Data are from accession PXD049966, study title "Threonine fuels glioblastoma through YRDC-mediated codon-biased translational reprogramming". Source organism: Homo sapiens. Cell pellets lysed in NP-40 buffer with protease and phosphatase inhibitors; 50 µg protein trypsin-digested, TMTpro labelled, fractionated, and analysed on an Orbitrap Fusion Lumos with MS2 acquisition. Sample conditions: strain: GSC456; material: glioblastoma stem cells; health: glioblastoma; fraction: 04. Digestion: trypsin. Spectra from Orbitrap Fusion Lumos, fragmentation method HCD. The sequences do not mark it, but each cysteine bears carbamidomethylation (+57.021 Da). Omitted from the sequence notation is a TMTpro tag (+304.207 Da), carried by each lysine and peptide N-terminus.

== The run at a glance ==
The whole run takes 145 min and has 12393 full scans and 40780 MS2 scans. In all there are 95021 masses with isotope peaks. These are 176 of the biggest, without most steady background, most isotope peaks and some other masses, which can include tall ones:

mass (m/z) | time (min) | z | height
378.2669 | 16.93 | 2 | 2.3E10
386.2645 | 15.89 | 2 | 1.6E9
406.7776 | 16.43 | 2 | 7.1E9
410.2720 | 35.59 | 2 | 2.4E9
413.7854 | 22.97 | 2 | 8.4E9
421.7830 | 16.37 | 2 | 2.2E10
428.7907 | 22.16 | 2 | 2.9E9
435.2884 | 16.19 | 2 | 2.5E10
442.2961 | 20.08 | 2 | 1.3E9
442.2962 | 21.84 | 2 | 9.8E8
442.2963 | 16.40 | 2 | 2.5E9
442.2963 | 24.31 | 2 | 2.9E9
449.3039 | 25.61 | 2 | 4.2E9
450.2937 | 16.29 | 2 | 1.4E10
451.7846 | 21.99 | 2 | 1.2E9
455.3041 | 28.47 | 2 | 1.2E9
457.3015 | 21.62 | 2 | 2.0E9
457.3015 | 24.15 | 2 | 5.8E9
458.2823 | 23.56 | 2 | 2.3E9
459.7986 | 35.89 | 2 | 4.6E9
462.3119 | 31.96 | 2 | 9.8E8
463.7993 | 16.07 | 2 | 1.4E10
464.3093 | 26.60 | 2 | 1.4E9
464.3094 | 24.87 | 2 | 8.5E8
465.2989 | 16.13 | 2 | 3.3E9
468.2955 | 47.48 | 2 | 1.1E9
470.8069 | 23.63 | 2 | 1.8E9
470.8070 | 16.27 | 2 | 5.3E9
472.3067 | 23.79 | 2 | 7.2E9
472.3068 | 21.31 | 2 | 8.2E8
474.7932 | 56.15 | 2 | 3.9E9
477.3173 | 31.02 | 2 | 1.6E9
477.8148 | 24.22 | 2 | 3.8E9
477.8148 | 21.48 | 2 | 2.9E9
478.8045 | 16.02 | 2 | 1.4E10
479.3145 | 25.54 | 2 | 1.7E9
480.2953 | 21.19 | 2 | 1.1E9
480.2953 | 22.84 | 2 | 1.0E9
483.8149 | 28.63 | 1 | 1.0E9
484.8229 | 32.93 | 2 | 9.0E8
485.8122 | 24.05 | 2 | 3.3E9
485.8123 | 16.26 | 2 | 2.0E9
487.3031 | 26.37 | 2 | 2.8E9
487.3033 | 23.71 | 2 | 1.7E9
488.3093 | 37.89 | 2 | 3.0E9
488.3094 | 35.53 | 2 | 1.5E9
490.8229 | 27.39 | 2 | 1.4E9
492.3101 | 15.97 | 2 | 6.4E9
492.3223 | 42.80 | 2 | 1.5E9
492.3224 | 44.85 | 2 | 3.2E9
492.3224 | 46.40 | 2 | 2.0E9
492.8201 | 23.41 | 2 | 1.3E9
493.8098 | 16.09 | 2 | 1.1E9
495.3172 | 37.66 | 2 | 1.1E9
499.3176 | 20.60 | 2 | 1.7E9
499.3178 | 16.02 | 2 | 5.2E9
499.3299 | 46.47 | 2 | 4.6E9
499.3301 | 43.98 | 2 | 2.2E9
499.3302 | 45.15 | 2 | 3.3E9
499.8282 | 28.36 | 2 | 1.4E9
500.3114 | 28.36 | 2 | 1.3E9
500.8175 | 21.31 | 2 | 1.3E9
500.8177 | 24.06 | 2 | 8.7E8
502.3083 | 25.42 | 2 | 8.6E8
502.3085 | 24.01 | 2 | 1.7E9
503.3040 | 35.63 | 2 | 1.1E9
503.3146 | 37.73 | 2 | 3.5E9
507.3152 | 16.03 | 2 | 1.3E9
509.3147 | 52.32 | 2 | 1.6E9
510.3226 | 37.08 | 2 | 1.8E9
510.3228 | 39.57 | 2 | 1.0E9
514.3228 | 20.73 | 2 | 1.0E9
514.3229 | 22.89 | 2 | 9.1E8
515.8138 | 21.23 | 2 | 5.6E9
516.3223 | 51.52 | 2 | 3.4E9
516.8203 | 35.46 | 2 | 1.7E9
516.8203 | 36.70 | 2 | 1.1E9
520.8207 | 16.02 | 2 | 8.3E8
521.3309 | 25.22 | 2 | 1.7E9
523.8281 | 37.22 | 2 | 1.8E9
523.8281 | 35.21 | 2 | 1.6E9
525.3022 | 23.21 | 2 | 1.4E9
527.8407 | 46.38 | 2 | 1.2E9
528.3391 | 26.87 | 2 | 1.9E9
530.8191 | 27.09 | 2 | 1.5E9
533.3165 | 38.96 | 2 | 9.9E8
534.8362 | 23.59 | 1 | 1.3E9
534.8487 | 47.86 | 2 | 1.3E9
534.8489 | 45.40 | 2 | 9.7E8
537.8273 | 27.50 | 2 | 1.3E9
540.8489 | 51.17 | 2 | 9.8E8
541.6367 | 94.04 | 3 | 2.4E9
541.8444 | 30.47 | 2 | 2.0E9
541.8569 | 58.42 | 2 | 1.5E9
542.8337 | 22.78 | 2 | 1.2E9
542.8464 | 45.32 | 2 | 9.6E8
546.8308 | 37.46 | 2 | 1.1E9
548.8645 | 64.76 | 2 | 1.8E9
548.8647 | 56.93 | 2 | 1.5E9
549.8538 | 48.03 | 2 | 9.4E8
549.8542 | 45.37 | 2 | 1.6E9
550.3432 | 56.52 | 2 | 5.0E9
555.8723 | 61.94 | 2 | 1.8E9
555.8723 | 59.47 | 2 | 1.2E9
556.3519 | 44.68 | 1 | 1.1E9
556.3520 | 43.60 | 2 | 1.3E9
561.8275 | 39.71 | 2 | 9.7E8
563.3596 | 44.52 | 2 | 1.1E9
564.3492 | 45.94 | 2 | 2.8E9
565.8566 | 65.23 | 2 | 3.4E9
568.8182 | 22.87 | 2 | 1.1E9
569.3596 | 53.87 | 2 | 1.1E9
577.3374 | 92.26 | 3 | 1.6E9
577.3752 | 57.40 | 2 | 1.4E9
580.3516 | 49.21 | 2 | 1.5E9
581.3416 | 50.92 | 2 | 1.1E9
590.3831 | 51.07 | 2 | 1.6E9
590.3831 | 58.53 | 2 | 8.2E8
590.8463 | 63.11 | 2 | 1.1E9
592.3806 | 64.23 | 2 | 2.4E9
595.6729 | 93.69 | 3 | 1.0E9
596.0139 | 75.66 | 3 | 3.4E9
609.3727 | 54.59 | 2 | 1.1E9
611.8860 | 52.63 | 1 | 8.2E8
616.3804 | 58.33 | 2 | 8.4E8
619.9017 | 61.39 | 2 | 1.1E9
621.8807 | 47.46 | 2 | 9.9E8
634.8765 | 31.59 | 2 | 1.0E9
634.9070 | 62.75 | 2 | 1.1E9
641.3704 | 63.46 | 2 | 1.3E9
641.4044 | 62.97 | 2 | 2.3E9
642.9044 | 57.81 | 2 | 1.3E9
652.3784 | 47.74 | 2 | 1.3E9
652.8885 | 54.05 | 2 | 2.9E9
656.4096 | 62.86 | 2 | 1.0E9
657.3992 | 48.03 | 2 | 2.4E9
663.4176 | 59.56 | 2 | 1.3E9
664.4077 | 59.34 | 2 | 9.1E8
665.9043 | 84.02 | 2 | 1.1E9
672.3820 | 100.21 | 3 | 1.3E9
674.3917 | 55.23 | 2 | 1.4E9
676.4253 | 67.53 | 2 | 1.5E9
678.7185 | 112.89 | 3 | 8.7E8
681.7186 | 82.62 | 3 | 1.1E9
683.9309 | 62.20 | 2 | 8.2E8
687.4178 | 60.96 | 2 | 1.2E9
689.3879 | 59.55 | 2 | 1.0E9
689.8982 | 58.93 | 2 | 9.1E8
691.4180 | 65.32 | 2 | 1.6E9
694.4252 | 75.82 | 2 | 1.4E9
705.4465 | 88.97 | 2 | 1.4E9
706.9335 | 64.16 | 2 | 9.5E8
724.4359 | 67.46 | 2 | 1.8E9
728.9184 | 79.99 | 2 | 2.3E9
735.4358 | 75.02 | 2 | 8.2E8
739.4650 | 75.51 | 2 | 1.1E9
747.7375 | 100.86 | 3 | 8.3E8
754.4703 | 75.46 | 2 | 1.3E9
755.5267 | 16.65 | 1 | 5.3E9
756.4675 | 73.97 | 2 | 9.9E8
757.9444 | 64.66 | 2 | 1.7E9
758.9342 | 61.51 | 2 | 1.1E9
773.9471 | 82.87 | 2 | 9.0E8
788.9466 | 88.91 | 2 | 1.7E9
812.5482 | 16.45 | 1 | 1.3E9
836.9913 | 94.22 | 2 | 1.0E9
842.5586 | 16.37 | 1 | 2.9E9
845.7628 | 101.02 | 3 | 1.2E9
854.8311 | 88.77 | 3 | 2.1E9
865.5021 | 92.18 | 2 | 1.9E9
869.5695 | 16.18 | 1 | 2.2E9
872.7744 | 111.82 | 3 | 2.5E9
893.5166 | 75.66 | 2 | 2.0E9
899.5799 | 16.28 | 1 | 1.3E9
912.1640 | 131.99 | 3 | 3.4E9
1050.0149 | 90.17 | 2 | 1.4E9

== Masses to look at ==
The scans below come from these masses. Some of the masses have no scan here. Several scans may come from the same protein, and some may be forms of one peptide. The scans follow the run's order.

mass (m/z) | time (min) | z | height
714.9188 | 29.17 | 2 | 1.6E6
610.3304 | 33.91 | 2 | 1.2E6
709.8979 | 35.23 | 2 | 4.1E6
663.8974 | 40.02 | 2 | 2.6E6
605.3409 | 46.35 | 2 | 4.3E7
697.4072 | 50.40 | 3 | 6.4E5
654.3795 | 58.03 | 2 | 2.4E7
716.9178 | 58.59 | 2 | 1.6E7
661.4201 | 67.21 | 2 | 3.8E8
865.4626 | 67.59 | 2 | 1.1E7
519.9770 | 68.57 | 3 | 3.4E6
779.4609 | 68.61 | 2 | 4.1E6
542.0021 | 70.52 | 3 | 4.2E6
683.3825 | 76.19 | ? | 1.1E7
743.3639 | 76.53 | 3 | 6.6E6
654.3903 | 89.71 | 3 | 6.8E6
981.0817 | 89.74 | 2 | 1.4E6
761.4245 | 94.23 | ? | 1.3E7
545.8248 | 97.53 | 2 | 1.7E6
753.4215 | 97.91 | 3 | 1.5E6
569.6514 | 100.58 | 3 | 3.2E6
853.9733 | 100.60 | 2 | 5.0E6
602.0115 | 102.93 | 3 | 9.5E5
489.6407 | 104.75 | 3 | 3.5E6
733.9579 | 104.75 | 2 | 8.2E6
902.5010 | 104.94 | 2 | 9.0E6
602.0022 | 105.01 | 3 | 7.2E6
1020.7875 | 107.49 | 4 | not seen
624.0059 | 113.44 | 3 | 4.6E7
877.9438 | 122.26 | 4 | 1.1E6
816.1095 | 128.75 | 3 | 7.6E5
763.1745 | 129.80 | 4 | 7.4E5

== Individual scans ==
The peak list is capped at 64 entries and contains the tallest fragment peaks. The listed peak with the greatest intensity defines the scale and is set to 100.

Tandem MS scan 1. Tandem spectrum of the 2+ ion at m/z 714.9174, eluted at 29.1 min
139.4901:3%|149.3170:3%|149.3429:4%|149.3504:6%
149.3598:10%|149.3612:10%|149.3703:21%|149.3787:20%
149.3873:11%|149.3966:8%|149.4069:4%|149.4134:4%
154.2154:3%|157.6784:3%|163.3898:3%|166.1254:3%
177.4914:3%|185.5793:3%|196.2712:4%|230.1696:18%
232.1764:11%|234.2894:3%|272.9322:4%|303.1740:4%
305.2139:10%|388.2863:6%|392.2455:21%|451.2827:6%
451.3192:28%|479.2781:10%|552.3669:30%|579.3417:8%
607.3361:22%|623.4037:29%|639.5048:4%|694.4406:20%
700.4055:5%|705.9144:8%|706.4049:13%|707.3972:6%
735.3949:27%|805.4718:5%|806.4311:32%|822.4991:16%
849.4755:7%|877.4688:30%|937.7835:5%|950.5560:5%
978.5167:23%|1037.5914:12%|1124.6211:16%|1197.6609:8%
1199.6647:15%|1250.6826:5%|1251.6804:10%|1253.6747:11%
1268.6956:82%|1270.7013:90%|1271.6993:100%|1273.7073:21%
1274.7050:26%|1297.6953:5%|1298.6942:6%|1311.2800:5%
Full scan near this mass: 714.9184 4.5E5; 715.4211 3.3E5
Leading candidate: SSQQAATK - 99%
Protein: PC4 and SFRS1-interacting protein (PSIP1, O75475)
Assigned peaks: 305.2139 cleaved tag | 392.2455 b1 | 451.2827 a2 | 451.3192 y1 | 479.2781 b2 | 552.3669 y2 | 579.3417 a3 | 607.3361 b3 | 623.4037 y3 | 694.4406 y4 | 705.9144 precursor-H2O++ | 706.4049 precursor-NH3++ | 707.3972 a4 | 735.3949 b4 | 805.4718 y5-NH3 | 806.4311 b5 | 822.4991 y5 | 849.4755 a6 | 877.4688 b6 | 950.5560 y6 | 978.5167 b7 | 1037.5914 y7

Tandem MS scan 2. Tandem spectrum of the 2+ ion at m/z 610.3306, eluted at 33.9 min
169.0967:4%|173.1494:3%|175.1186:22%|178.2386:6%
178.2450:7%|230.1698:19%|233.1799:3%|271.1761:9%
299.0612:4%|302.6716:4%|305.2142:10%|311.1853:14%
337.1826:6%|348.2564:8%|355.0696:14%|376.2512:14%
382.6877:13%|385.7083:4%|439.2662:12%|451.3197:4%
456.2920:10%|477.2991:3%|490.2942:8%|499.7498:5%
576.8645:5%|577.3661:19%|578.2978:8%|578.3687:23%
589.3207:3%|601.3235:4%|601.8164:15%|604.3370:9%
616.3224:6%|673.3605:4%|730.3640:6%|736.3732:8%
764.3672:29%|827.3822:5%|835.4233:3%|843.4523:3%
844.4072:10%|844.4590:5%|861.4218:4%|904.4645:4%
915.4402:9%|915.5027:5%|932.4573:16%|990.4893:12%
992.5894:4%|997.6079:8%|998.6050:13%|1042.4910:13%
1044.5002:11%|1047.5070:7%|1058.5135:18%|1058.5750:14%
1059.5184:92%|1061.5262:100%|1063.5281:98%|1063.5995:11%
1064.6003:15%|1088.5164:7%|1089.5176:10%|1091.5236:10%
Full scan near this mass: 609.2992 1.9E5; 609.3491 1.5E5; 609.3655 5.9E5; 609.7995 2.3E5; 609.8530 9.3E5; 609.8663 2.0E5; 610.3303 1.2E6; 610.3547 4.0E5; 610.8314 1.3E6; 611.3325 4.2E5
Leading candidate: ANNCPALR - 99%
Protein: Large ribosomal subunit protein eL30 (RPL30, P62888)
Assigned peaks: 175.1186 y1 | 271.1761 y2-NH3 | 305.2142 cleaved tag | 348.2564 a1 | 376.2512 b1 | 439.2662 y4-NH3 | 456.2920 y4 | 490.2942 b2 | 601.3235 precursor-H2O++ | 601.8164 precursor-NH3++ | 604.3370 b3 | 616.3224 y5 | 730.3640 y6 | 736.3732 a4 | 764.3672 b4 | 827.3822 y7-NH3 | 844.4072 y7 | 861.4218 b5 | 904.4645 a6 | 932.4573 b6

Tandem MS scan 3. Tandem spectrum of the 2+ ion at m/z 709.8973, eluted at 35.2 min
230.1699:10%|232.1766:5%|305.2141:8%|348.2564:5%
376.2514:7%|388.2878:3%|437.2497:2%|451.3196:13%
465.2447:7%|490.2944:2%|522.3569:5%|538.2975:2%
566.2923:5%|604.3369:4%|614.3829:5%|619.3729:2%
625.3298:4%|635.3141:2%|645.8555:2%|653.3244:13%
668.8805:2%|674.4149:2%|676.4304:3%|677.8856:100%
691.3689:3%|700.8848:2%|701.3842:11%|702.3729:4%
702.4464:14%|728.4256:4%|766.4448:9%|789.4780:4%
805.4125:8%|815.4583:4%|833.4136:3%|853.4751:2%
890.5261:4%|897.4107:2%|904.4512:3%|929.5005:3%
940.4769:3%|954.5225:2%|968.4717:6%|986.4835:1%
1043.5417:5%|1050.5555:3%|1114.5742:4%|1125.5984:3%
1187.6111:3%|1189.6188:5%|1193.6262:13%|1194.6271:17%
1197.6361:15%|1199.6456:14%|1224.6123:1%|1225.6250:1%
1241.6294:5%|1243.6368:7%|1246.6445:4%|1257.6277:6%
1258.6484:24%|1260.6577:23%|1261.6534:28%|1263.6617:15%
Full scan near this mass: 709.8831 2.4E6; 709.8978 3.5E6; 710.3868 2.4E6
Leading candidate: ANNSNYK - 99%
Protein: Protein mago nashi homolog 2 (MAGOHB, Q96A72) (or a close relative)
Assigned peaks: 305.2141 cleaved tag | 348.2564 a1 | 376.2514 b1 | 451.3196 y1 | 490.2944 b2 | 604.3369 b3 | 614.3829 y2 | 691.3689 b4 | 701.3842 precursor-NH3++ | 728.4256 y3 | 805.4125 b5 | 815.4583 y4 | 929.5005 y5 | 940.4769 a6 | 968.4717 b6 | 1043.5417 y6

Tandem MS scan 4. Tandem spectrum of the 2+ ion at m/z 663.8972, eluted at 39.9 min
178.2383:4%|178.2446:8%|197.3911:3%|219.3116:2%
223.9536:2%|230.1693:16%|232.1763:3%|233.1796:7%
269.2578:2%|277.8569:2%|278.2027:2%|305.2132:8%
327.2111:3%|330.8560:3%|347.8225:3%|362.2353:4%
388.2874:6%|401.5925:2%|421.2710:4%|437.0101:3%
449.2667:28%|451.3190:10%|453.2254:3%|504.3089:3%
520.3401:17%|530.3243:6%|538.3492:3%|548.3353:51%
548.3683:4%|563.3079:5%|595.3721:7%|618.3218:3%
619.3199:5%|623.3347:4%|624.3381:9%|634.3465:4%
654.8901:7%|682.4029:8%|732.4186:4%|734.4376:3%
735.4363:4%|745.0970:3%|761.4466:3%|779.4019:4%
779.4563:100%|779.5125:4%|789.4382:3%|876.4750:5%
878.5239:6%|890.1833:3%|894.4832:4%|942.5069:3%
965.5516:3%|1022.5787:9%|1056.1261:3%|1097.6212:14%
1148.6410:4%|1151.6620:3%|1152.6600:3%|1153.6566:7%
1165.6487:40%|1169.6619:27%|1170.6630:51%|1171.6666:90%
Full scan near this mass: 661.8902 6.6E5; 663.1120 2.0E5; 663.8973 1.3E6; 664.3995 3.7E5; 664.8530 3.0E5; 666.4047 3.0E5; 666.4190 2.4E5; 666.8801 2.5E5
Leading candidate: GSVPSGSK - 99%
Protein: RNA exonuclease 4 (REXO4, Q9GZR2)
Assigned peaks: 305.2132 cleaved tag | 362.2353 b1 | 421.2710 a2 | 449.2667 b2 | 451.3190 y1 | 520.3401 a3 | 530.3243 b3-H2O | 538.3492 y2 | 548.3353 b3 | 595.3721 y3 | 654.8901 precursor-H2O++ | 682.4029 y4 | 732.4186 b5 | 761.4466 y5-H2O | 779.4563 y5 | 789.4382 b6 | 876.4750 b7 | 878.5239 y6 | 965.5516 y7

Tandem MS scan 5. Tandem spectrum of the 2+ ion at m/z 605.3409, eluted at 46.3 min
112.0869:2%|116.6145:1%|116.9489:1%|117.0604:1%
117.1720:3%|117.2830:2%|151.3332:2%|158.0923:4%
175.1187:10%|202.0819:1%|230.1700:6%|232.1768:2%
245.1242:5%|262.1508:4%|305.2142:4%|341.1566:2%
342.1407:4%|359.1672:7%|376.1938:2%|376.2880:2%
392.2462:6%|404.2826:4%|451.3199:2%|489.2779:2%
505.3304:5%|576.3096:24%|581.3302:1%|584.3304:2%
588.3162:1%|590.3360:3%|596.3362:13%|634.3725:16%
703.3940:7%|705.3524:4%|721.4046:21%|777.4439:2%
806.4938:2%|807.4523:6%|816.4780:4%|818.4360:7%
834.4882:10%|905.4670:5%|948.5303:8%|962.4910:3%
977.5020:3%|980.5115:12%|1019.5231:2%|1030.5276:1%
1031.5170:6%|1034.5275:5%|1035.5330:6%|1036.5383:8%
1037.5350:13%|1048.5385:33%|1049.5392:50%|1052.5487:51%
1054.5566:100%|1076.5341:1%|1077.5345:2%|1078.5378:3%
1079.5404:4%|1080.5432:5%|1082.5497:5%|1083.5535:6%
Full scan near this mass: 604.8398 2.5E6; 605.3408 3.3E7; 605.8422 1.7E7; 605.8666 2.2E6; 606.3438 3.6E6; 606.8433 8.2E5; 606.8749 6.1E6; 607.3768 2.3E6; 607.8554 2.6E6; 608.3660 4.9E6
Leading candidate: SLESINSR - 99%
Protein: Large ribosomal subunit protein eL30 (RPL30, P62888)
Assigned peaks: 112.0869 imm. R-NH3 | 158.0923 y1-NH3 | 175.1187 y1 | 245.1242 y2-NH3 | 262.1508 y2 | 305.2142 cleaved tag | 359.1672 y3-NH3 | 376.1938 y3 | 392.2462 b1 | 489.2779 y4 | 505.3304 b2 | 576.3096 y5 | 596.3362 precursor-H2O++ | 634.3725 b3 | 703.3940 b4-H2O | 705.3524 y6 | 721.4046 b4 | 806.4938 a5 | 816.4780 b5-H2O | 818.4360 y7 | 834.4882 b5 | 948.5303 b6

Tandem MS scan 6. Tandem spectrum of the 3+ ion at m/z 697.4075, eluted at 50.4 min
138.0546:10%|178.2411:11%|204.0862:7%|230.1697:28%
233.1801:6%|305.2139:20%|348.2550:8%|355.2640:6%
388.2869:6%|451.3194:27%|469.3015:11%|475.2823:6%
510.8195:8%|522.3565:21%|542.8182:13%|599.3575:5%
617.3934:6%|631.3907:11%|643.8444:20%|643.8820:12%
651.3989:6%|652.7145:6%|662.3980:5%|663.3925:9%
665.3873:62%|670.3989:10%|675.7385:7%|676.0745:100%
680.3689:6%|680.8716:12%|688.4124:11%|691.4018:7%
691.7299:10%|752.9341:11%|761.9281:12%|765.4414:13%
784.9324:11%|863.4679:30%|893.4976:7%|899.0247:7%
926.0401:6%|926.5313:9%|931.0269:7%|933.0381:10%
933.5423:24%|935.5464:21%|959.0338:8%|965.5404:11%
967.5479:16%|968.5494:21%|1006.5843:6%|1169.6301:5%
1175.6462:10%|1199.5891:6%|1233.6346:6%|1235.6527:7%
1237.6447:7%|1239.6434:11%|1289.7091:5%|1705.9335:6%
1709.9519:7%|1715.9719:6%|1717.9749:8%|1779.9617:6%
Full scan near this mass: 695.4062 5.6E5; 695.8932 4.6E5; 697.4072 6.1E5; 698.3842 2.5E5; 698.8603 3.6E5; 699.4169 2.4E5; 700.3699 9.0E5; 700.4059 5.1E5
Leading candidate: KAEM(+15.99)LQNEAK - 99%
Protein: Laminin subunit beta-1 (LAMB1, P07942)
Assigned peaks: 305.2139 cleaved tag | 451.3194 y1 | 469.3015 b3++ | 522.3565 y2 | 542.8182 b4++ | 599.3575 b5++ | 651.3989 y3 | 663.3925 b6++ | 676.0745 precursor-CH4SO+++ | 691.4018 precursor-H2O+++ | 691.7299 precursor-NH3+++ | 765.4414 y4 | 784.9324 b8++ | 893.4976 y5 | 1006.5843 y6 | 1289.7091 y9-CH4SO

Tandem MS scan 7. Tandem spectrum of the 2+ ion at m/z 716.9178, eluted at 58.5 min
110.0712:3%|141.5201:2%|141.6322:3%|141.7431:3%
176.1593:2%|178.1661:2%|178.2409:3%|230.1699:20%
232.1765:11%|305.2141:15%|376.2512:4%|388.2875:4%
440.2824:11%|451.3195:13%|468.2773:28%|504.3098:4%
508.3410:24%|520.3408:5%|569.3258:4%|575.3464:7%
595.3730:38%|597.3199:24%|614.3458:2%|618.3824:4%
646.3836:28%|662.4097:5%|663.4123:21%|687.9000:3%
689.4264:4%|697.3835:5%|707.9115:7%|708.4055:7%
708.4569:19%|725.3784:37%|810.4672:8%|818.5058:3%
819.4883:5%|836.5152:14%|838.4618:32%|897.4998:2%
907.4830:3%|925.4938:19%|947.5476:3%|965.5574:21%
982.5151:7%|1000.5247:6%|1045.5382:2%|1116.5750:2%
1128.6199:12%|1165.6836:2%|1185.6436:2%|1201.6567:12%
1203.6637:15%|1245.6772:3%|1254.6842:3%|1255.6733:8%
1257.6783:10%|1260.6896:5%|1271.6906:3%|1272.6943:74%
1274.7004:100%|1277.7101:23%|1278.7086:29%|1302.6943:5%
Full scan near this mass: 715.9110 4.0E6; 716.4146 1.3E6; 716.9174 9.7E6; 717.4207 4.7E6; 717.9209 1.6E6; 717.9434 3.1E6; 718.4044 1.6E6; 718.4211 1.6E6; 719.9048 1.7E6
Leading candidate: YEQLSGK - 99%
Protein: Phosphatidylethanolamine-binding protein 1 (PEBP1, P30086)
Assigned peaks: 305.2141 cleaved tag | 440.2824 a1 | 451.3195 y1 | 468.2773 b1 | 508.3410 y2 | 569.3258 a2 | 595.3730 y3 | 597.3199 b2 | 697.3835 a3 | 707.9115 precursor-H2O++ | 708.4055 precursor-NH3++ | 708.4569 y4 | 725.3784 b3 | 810.4672 a4 | 818.5058 y5-H2O | 819.4883 y5-NH3 | 836.5152 y5 | 838.4618 b4 | 897.4998 a5 | 907.4830 b5-H2O | 925.4938 b5 | 947.5476 y6-H2O | 965.5574 y6 | 982.5151 b6

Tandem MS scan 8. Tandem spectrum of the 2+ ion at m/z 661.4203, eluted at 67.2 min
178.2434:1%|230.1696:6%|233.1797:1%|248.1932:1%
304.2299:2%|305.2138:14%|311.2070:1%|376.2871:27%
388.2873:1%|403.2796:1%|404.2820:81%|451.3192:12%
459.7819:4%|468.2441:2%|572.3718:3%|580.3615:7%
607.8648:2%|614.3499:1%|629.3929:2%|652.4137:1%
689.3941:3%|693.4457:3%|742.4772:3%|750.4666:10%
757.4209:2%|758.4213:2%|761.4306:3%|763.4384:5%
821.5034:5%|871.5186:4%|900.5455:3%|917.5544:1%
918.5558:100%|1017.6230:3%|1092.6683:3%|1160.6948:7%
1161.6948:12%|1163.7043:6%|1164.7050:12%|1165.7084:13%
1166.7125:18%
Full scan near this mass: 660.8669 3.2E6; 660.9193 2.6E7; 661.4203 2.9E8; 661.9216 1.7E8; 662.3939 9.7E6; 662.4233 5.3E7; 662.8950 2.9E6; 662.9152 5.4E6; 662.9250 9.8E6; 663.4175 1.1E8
Leading candidate: VPAGLEK - 99%
Protein: D-dopachrome decarboxylase (DDT, P30046) (or a close relative)
Assigned peaks: 305.2138 cleaved tag | 376.2871 a1 | 404.2820 b1 | 451.3192 y1 | 459.7819 y6++ | 468.2441 PAGLE internal | 572.3718 b3 | 580.3615 y2 | 629.3929 b4 | 652.4137 precursor-H2O++ | 693.4457 y3 | 742.4772 b5 | 750.4666 y4 | 821.5034 y5 | 871.5186 b6 | 900.5455 y6-H2O | 918.5558 y6

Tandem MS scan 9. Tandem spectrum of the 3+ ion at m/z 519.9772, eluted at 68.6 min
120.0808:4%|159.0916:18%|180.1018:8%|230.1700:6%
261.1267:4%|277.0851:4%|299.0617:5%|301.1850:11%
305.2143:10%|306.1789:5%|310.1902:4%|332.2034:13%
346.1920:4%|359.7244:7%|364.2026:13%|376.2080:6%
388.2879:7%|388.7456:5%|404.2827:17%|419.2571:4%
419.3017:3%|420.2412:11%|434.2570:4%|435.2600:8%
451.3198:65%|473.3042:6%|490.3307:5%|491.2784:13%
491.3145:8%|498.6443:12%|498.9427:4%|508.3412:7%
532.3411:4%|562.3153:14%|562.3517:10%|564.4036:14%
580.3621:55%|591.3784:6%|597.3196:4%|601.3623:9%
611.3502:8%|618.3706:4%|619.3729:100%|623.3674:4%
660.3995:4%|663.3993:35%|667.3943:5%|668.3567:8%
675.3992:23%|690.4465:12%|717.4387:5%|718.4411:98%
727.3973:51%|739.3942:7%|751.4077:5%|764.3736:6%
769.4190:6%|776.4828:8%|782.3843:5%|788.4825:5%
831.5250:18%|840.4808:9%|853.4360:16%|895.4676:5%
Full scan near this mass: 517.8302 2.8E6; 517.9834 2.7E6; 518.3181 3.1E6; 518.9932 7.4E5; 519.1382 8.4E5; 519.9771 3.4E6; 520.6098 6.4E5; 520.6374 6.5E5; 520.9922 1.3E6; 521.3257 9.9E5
Leading candidate: VSQVIM(+15.99)EK - 99%
Protein: PC4 and SFRS1-interacting protein (PSIP1, O75475)
Assigned peaks: 261.1267 IM(+15.99) internal | 277.0851 M(+15.99)E internal | 305.2143 cleaved tag | 332.2034 y3-CH4SO++ | 364.2026 y3++ | 404.2827 b1 | 451.3198 y1 | 473.3042 b2-H2O | 491.3145 b2 | 498.6443 precursor-CH4SO+++ | 562.3517 y2-H2O | 580.3621 y2 | 591.3784 a3 | 601.3623 b3-H2O | 619.3729 b3 | 663.3993 y3-CH4SO | 690.4465 a4 | 718.4411 b4 | 727.3973 y3 | 776.4828 y4-CH4SO | 831.5250 b5 | 840.4808 y4

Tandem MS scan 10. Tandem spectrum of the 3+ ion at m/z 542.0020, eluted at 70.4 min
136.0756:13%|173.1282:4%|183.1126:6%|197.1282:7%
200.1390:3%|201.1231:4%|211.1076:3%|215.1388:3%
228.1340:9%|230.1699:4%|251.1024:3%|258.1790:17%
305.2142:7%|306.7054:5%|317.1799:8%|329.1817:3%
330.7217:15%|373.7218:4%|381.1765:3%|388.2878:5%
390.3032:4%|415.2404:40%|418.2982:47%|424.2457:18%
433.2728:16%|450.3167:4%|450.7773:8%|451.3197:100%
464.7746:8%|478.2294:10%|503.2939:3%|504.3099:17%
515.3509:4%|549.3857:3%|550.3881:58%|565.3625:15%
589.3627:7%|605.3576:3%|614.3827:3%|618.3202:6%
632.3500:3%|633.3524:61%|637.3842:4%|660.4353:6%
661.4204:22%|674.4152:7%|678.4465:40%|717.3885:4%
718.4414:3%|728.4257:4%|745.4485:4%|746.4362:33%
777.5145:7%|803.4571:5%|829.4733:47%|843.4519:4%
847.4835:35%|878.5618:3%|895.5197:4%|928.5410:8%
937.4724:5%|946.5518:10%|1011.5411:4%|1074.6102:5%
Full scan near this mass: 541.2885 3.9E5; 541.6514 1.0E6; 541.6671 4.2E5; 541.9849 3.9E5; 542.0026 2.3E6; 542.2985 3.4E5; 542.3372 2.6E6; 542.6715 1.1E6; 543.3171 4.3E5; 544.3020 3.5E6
Leading candidate: QAELTVQVK - 99%
Protein: Poliovirus receptor (PVR, P15151)
Assigned peaks: 173.1282 TV-CO internal | 183.1126 TV-H2O internal | 197.1282 LT-H2O internal | 200.1390 VQ-CO internal | 201.1231 TV internal | 215.1388 LT internal | 228.1340 VQ internal | 305.2142 cleaved tag | 329.1817 TVQ internal | 433.2728 b1 | 451.3197 y1 | 504.3099 b2 | 550.3881 y2 | 605.3576 a3 | 633.3524 b3 | 660.4353 y3-H2O | 661.4204 y3-NH3 | 678.4465 y3 | 718.4414 a4 | 728.4257 b4-H2O | 746.4362 b4 | 777.5145 y4 | 829.4733 b5-H2O | 847.4835 b5 | 878.5618 y5 | 928.5410 b6-H2O | 946.5518 b6 | 1074.6102 b7

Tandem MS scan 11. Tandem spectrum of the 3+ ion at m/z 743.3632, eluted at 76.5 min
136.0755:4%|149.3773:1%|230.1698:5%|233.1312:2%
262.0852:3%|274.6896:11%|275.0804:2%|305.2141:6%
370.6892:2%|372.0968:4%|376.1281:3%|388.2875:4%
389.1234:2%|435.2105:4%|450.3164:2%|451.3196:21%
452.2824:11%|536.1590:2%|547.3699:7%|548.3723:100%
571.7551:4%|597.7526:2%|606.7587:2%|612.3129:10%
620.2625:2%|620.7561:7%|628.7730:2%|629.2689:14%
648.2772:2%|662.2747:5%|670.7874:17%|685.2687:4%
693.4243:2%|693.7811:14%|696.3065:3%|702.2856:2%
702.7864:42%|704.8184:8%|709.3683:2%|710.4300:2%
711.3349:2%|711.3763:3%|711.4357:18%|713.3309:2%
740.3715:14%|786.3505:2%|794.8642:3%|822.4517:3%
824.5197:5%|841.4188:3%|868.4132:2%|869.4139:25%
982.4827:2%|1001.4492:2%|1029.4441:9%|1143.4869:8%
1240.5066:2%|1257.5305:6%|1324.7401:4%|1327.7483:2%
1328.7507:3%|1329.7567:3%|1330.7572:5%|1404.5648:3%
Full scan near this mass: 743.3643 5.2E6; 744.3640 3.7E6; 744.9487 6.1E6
Leading candidate: FCQECNNM(+15.99)LYPK - 99%
Protein: DNA-directed RNA polymerase II subunit RPB9 (POLR2I, P36954)
Assigned peaks: 136.0755 imm. Y | 262.0852 NM(+15.99) internal | 274.6896 y2++ | 275.0804 CN internal | 305.2141 cleaved tag | 376.1281 NNM(+15.99) internal | 389.1234 CNN internal | 451.3196 y1 | 452.2824 b1 | 536.1590 CNNM(+15.99) internal | 548.3723 y2 | 612.3129 b2 | 693.4243 y3-H2O | 711.4357 y3 | 740.3715 b3 | 824.5197 y4 | 841.4188 a4 | 869.4139 b4 | 1001.4492 a5 | 1029.4441 b5 | 1143.4869 b6 | 1240.5066 b7-NH3 | 1257.5305 b7 | 1404.5648 b8

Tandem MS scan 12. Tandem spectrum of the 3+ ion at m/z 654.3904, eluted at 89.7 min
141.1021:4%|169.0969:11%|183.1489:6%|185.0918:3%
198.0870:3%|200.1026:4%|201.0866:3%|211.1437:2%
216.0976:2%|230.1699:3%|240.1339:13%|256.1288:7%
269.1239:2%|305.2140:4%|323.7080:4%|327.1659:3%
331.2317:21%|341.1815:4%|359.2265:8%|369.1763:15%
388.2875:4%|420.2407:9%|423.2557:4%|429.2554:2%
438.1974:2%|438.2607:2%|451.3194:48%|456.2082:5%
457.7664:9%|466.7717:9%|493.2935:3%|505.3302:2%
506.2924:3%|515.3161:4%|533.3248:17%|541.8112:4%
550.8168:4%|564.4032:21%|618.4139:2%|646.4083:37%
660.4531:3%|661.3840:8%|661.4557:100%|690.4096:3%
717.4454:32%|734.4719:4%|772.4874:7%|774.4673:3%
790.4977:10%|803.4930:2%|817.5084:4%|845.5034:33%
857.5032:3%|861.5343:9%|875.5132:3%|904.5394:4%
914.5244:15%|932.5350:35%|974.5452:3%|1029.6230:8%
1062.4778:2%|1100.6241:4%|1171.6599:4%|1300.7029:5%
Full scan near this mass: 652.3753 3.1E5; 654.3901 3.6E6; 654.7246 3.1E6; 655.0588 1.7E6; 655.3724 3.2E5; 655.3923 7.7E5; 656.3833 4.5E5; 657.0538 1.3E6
Leading candidate: DILAQSPAAEPLK - 99%
Protein: Laminin subunit beta-1 (LAMB1, P07942)
Assigned peaks: 141.1021 PA-CO internal | 169.0969 PA internal | 183.1489 PL-CO internal | 185.0918 SP internal | 198.0870 QS-H2O internal | 200.1026 AQ internal | 201.0866 AE internal | 211.1437 PL internal | 216.0976 QS internal | 240.1339 PAA internal | 256.1288 SPA internal | 305.2140 cleaved tag | 327.1659 SPAA internal | 331.2317 y3++ | 369.1763 PAAE internal | 420.2407 b1 | 451.3194 y1 | 505.3302 a2 | 515.3161 y7++ | 533.3248 b2 | 564.4032 y2 | 618.4139 a3 | 646.4083 b3 | 661.4557 y3 | 717.4454 b4 | 772.4874 y4-H2O | 790.4977 y4 | 817.5084 a5 | 845.5034 b5 | 861.5343 y5 | 904.5394 a6 | 914.5244 b6-H2O | 932.5350 b6 | 1029.6230 y7 | 1100.6241 b8 | 1171.6599 b9 | 1300.7029 b10

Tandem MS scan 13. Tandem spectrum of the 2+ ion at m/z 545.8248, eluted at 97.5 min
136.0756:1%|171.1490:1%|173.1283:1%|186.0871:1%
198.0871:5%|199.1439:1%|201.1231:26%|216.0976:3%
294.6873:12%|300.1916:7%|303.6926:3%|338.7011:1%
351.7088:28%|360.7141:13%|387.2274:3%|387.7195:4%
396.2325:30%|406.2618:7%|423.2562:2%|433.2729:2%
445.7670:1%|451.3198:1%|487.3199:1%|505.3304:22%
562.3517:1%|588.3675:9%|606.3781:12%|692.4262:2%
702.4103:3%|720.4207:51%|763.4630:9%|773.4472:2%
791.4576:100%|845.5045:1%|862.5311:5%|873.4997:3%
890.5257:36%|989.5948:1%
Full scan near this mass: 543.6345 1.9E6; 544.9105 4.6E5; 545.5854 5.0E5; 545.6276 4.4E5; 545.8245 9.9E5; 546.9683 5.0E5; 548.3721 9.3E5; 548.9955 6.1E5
Leading candidate: no peptide assigned

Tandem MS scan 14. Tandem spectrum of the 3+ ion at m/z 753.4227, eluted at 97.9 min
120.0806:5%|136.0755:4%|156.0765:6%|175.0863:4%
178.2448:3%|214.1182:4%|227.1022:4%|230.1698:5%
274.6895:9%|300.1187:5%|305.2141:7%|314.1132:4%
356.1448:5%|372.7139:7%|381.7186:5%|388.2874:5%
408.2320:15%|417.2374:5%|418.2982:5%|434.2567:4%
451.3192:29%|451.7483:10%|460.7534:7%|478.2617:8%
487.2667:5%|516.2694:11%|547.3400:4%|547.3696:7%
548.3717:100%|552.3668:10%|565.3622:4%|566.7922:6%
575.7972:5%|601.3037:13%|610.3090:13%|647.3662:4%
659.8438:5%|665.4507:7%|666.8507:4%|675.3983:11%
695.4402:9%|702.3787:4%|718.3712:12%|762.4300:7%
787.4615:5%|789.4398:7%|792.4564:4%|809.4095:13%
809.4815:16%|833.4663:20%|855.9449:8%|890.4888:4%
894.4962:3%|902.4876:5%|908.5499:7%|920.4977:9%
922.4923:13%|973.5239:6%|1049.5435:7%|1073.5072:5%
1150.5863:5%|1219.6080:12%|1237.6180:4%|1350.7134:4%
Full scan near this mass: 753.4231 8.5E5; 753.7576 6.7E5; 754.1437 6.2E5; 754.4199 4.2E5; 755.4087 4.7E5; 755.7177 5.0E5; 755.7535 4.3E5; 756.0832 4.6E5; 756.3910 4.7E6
Leading candidate: ELQSASETSLVNFPK - 99%
Protein: Chromodomain-helicase-DNA-binding protein 9 (CHD9, Q3L8U1)
Assigned peaks: 120.0806 imm. F | 214.1182 VN internal | 274.6895 y2++ | 305.2141 cleaved tag | 434.2567 b1 | 451.3192 y1 | 547.3400 b2 | 548.3717 y2 | 675.3983 b3 | 695.4402 y3 | 762.4300 b4 | 792.4564 y4-NH3 | 809.4815 y4 | 833.4663 b5 | 902.4876 b6-H2O | 908.5499 y5 | 920.4977 b6 | 1049.5435 b7 | 1150.5863 b8 | 1219.6080 b9-H2O | 1237.6180 b9 | 1350.7134 b10

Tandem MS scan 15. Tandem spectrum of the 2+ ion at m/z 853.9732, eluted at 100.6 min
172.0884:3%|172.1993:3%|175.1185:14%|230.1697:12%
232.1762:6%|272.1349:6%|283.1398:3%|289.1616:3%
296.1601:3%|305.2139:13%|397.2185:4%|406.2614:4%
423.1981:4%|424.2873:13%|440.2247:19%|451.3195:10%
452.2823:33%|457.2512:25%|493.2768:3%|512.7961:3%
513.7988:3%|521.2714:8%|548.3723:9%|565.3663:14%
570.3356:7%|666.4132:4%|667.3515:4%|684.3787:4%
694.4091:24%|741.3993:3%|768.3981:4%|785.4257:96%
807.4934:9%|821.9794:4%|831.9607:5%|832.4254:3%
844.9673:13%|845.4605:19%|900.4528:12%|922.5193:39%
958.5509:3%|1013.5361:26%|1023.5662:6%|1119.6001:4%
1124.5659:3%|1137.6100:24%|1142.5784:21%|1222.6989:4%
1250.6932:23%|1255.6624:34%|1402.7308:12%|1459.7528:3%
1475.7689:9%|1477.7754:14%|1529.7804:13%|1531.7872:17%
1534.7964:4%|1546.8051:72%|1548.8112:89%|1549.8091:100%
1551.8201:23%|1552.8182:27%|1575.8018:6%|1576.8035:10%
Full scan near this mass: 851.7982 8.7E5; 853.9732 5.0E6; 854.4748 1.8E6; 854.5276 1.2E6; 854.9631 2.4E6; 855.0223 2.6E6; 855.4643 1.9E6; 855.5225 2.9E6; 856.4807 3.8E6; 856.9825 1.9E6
Leading candidate: FLELDTNLPANR - 99%
Protein: D-dopachrome decarboxylase (DDT, P30046) (or a close relative)
Assigned peaks: 175.1185 y1 | 272.1349 y2-NH3 | 283.1398 PAN internal | 289.1616 y2 | 305.2139 cleaved tag | 424.2873 a1 | 440.2247 y4-NH3 | 452.2823 b1 | 457.2512 y4 | 565.3663 b2 | 570.3356 y5 | 666.4132 a3 | 667.3515 y6-NH3 | 684.3787 y6 | 694.4091 b3 | 768.3981 y7-NH3 | 785.4257 y7 | 807.4934 b4 | 844.9673 precursor-H2O++ | 845.4605 precursor-NH3++ | 900.4528 y8 | 922.5193 b5 | 1013.5361 y9 | 1023.5662 b6 | 1119.6001 b7-H2O | 1124.5659 y10-H2O | 1137.6100 b7 | 1142.5784 y10 | 1222.6989 a8 | 1250.6932 b8 | 1255.6624 y11

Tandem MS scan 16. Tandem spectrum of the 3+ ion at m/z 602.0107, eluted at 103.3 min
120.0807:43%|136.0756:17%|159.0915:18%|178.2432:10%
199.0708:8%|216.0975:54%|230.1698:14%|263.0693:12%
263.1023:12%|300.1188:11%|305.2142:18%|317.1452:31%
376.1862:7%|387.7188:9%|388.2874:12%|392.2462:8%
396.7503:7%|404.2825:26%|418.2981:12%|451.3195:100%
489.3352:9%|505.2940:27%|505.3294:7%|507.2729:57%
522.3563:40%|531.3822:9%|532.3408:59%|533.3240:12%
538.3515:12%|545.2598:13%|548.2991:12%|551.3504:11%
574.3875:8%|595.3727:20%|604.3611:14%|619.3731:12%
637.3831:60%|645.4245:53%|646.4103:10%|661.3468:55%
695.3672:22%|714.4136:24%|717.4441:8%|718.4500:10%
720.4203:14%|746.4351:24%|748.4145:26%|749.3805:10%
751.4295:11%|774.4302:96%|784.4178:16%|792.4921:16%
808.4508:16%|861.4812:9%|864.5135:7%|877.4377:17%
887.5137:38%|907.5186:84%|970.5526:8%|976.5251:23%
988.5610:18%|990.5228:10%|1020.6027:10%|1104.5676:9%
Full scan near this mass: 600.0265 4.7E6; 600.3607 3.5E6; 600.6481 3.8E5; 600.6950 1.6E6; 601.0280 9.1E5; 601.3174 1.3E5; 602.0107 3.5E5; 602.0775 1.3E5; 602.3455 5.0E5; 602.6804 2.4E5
Leading candidate: VQIFDLM(+15.99)DAK - 99%
Protein: Serine/threonine-protein kinase Nek7 (NEK7, Q8TDX7)
Assigned peaks: 120.0807 imm. F | 305.2142 cleaved tag | 376.1862 IFD internal | 404.2825 b1 | 451.3195 y1 | 505.3294 y2-NH3 | 522.3563 y2 | 532.3408 b2 | 619.3731 y3-H2O | 637.3831 y3 | 645.4245 b3 | 720.4203 y4-CH4SO | 784.4178 y4 | 792.4921 b4 | 907.5186 b5 | 1020.6027 b6

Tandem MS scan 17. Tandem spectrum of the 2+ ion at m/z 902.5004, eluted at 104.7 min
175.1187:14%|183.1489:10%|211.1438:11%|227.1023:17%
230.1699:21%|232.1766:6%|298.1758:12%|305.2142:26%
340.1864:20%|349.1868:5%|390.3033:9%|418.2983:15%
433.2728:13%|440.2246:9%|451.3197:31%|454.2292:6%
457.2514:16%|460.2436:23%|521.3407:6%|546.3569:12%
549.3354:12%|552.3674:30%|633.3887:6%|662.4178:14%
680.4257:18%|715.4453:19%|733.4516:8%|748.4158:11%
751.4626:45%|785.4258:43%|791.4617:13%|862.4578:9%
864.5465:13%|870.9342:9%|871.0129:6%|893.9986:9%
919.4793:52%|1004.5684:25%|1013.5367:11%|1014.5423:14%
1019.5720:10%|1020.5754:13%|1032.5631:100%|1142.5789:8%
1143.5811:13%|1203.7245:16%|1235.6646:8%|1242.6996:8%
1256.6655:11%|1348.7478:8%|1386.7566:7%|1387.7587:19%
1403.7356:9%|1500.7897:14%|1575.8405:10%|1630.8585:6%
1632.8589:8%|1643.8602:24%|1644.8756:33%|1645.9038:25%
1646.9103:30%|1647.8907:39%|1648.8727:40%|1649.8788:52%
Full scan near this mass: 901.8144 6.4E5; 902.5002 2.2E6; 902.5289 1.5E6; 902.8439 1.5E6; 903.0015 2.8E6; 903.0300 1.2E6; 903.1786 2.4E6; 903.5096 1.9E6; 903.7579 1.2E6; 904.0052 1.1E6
Against scan 15, the neutral mass is about 97.05 Da heavier. The peaks in common include that scan's y1, y4, y7, y9 and y10. Shifted by that mass: scan 15's b1 to 549.3354 (b2 here), b2 to 662.4178 (b3 here), b3 to 791.4617 (b4 here), b5 to 1019.5720 (b6 here).
Leading candidate: PFLELDTNLPANR - 90%
Protein: D-dopachrome decarboxylase (DDT, P30046) (or a close relative)
Assigned peaks: 175.1187 y1 | 305.2142 cleaved tag | 440.2246 y4-NH3 | 457.2514 y4 | 521.3407 a2 | 549.3354 b2 | 662.4178 b3 | 785.4258 y7 | 791.4617 b4 | 1013.5367 y9 | 1014.5423 y9 iso1 | 1019.5720 b6 | 1020.5754 b6 iso1 | 1142.5789 y10

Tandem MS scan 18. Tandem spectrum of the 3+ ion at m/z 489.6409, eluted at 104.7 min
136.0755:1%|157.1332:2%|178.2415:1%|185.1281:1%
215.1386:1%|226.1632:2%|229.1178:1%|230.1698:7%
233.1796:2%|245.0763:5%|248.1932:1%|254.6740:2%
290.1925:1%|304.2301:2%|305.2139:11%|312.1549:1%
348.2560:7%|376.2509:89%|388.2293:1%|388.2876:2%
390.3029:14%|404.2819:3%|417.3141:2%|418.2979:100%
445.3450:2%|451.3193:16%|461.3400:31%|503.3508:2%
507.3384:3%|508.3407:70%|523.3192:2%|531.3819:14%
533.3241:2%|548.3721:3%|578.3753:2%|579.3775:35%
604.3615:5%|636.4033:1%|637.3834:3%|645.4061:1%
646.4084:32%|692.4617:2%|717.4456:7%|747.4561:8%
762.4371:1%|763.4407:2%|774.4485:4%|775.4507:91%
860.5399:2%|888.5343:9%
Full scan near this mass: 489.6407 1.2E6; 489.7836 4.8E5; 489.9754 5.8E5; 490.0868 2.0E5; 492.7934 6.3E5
Leading candidate: LLDELAGK - 99%
Protein: Laminin subunit beta-1 (LAMB1, P07942)
Assigned peaks: 157.1332 LA-CO internal | 185.1281 LA internal | 226.1632 y1++ | 229.1178 LD internal | 245.0763 DE internal | 254.6740 y2++ | 290.1925 y3++ | 305.2139 cleaved tag | 390.3029 a1 | 418.2979 b1 | 451.3193 y1 | 508.3407 y2 | 531.3819 b2 | 579.3775 y3 | 646.4084 b3 | 692.4617 y4 | 747.4561 a4 | 775.4507 b4 | 860.5399 a5 | 888.5343 b5

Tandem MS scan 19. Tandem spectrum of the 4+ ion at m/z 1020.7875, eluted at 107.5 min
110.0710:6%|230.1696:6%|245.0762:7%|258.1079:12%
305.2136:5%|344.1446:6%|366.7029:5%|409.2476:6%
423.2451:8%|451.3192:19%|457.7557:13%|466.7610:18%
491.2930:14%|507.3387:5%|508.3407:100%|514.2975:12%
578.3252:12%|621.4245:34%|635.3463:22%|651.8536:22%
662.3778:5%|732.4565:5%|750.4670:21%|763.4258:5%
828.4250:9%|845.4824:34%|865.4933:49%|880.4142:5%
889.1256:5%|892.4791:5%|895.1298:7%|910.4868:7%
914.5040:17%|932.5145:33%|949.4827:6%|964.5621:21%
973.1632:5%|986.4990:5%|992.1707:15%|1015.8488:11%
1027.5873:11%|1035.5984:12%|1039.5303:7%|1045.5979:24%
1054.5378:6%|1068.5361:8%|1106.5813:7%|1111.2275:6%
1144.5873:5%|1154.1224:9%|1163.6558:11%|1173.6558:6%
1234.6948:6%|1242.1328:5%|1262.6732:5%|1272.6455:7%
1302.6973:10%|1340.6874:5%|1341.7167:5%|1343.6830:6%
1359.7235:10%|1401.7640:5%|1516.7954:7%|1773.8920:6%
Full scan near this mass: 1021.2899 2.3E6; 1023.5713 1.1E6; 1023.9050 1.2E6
Leading candidate: WSGPLSLQEVDEQPQHPLHVTYAGAAVDELGK - 99%
Protein: Phosphatidylethanolamine-binding protein 1 (PEBP1, P30086)
Assigned peaks: 110.0710 imm. H | 245.0762 DE internal | 258.1079 QE internal | 305.2136 cleaved tag | 344.1446 EVD internal | 451.3192 y1 | 491.2930 b1 | 508.3407 y2 | 578.3252 b2 | 621.4245 y3 | 635.3463 b3 | 732.4565 y4-H2O | 750.4670 y4 | 828.4250 b19+++ | 845.4824 b5 | 865.4933 y5 | 895.1298 b21+++ | 914.5040 b6-H2O | 932.5145 b6 | 949.4827 b22+++ | 964.5621 y6 | 973.1632 b23+++ | 992.1707 b24+++ | 1015.8488 b25+++ | 1027.5873 b7-H2O | 1035.5984 y7 | 1039.5303 b26+++ | 1045.5979 b7 | 1068.5361 b16++ | 1154.1224 y19++ | 1163.6558 y9 | 1173.6558 b8 | 1234.6948 y10 | 1242.1328 b19++ | 1302.6973 b9 | 1401.7640 b10 | 1516.7954 b11 | 1773.8920 b13

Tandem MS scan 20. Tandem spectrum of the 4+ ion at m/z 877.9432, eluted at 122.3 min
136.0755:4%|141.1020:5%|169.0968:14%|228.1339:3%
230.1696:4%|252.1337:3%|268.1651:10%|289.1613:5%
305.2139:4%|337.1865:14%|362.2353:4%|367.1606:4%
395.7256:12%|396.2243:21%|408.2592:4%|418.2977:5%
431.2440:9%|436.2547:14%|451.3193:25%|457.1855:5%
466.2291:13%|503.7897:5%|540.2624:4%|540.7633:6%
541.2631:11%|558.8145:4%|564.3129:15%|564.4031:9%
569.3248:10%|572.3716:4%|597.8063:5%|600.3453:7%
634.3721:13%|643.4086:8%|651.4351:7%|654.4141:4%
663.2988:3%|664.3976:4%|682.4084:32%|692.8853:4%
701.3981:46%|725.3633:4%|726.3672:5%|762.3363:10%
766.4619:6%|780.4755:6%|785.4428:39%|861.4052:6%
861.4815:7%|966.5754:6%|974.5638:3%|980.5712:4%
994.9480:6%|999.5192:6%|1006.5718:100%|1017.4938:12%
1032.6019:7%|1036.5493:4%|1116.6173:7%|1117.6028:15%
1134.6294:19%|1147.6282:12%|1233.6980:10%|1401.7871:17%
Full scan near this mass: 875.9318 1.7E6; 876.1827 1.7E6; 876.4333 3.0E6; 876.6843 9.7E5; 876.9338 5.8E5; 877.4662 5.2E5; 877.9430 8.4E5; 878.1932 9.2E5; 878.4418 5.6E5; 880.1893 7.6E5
Leading candidate: PGLAM(+15.99)ALSGSTEPCAQLSISSIGVVGTAEDNR - 90%
Protein: D-dopachrome decarboxylase (DDT, P30046) (or a close relative)
Assigned peaks: 289.1613 y2 | 305.2139 cleaved tag | 572.3716 b3 | 643.4086 b4 | 762.3363 y7 | 861.4052 y8 | 861.4815 b6 | 974.5638 b7 | 1017.4938 y10

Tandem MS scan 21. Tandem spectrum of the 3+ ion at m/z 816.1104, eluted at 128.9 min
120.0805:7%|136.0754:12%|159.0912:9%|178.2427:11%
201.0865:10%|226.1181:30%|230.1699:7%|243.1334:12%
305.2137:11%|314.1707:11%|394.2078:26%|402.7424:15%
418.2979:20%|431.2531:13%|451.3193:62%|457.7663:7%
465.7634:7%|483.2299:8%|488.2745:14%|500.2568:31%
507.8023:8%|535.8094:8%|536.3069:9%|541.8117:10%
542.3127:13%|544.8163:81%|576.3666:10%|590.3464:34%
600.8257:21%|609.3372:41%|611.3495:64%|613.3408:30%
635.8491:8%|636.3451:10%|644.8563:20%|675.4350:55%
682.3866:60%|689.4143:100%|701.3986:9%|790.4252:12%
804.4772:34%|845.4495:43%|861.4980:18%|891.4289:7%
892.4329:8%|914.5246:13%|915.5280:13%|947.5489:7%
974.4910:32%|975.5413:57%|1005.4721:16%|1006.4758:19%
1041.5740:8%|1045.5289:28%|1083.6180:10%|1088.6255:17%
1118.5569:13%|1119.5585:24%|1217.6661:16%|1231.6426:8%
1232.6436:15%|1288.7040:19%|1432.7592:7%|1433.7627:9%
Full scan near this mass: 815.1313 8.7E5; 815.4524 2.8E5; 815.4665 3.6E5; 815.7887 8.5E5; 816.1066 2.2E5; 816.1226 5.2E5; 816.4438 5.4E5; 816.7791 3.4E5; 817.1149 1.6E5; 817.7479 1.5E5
Leading candidate: LTGVEGNLEALAEYACK - 99%
Protein: Alpha-catulin (CTNNAL1, Q9UBT7)
Assigned peaks: 136.0754 imm. Y | 305.2137 cleaved tag | 314.1707 LEA internal | 418.2979 b1 | 451.3193 y1 | 576.3666 b3 | 611.3495 y2 | 675.4350 b4 | 682.3866 y3 | 804.4772 b5 | 845.4495 y4 | 861.4980 b6 | 947.5489 a7 | 974.4910 y5 | 975.5413 b7 | 1045.5289 y6 | 1088.6255 b8 | 1217.6661 b9 | 1288.7040 b10

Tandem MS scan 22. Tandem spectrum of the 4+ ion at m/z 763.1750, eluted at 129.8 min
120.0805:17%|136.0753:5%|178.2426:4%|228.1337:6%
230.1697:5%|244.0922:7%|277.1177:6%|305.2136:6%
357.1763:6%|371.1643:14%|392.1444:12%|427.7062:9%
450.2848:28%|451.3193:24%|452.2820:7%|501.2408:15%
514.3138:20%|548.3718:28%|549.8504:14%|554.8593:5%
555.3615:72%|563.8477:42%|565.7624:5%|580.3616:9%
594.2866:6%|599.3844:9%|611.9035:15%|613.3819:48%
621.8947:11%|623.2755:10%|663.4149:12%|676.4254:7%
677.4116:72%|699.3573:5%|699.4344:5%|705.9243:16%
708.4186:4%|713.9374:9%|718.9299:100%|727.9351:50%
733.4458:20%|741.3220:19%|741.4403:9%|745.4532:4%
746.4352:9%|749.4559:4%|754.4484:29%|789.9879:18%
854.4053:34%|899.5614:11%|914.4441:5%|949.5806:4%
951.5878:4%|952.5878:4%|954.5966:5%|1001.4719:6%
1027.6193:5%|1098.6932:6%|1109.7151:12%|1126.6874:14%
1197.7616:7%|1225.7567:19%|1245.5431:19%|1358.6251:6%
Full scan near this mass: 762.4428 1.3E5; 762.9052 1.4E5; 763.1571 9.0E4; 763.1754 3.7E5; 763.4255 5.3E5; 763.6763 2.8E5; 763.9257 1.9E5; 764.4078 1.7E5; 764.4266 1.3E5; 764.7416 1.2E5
Leading candidate: CEM(+15.99)LFEDLLLNEIPEKK - 99%
Protein: Protein odr-4 homolog (ODR4, Q5SWX8)
Assigned peaks: 120.0805 imm. F | 305.2136 cleaved tag | 357.1763 LNE internal | 392.1444 FED internal | 451.3193 y1 | 555.3615 y4++ | 594.2866 b2 | 611.9035 y5++ | 676.4254 y6++ | 733.4458 y7++ | 741.3220 b3 | 789.9879 y8++ | 854.4053 b4 | 951.5878 y11-H2O++ | 1001.4719 b5 | 1109.7151 y4 | 1245.5431 b7 | 1358.6251 b8

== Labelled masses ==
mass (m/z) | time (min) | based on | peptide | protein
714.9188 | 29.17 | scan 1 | SSQQAATK | PSIP1
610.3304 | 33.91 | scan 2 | ANNCPALR | RPL30
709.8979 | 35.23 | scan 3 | ANNSNYK | MAGOHB (or a close relative)
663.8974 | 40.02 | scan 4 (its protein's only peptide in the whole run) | GSVPSGSK | REXO4 (rests on one peptide)
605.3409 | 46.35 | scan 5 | SLESINSR | RPL30
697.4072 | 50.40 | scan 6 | KAEM(+15.99)LQNEAK | LAMB1
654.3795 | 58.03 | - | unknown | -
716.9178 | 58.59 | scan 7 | YEQLSGK | PEBP1
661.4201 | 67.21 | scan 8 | VPAGLEK | DDT (or a close relative)
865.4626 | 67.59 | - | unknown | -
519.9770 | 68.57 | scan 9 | VSQVIM(+15.99)EK | PSIP1
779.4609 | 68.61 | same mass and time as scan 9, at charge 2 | VSQVIM(+15.99)EK | PSIP1
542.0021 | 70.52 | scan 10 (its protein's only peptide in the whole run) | QAELTVQVK | PVR (rests on one peptide)
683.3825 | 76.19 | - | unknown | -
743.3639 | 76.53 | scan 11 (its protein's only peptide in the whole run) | FCQECNNM(+15.99)LYPK | POLR2I (rests on one peptide)
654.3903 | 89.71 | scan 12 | DILAQSPAAEPLK | LAMB1
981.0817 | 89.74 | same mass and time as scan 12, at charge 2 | DILAQSPAAEPLK | LAMB1
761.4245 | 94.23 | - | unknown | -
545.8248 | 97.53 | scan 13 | unknown | -
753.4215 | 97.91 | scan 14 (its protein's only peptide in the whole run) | ELQSASETSLVNFPK | CHD9 (rests on one peptide)
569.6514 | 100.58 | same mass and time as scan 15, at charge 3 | FLELDTNLPANR | DDT (or a close relative)
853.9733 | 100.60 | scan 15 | FLELDTNLPANR | DDT (or a close relative)
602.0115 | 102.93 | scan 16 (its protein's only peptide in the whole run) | VQIFDLM(+15.99)DAK | NEK7 (rests on one peptide)
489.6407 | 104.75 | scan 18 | LLDELAGK | LAMB1
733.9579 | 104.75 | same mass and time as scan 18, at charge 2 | LLDELAGK | LAMB1
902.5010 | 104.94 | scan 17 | PFLELDTNLPANR | DDT (or a close relative)
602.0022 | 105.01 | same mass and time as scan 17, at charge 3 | PFLELDTNLPANR | DDT (or a close relative)
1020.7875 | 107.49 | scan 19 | WSGPLSLQEVDEQPQHPLHVTYAGAAVDELGK | PEBP1
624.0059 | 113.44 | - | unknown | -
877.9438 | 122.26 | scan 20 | PGLAM(+15.99)ALSGSTEPCAQLSISSIGVVGTAEDNR | DDT (or a close relative)
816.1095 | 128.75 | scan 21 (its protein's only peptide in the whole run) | LTGVEGNLEALAEYACK | CTNNAL1 (rests on one peptide)
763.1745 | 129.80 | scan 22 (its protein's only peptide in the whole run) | CEM(+15.99)LFEDLLLNEIPEKK | ODR4 (rests on one peptide)

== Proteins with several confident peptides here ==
- Scans 1 and 9: 2 peptides of PC4 and SFRS1-interacting protein (PSIP1, O75475). These scans cover residues 93-100 and 408-415 of its 530 residues.
- Scans 2 and 5: 2 peptides of Large ribosomal subunit protein eL30 (RPL30, P62888). These scans cover residues 10-17 and 49-56 of its 115 residues.
- Scans 6, 12 and 18: 3 peptides of Laminin subunit beta-1 (LAMB1, P07942). These scans cover residues 1232-1244, 1377-1384 and 1718-1727 of its 1786 residues.
- Scans 7 and 19: 2 peptides of Phosphatidylethanolamine-binding protein 1 (PEBP1, P30086). These scans cover residues 8-39 and 181-187 of its 187 residues.
- Scans 8, 15, 17 and 20: 4 peptides of D-dopachrome decarboxylase (DDT, P30046). These scans cover residues 2-21 and 44-75 of its 118 residues. Each could also come from a close relative.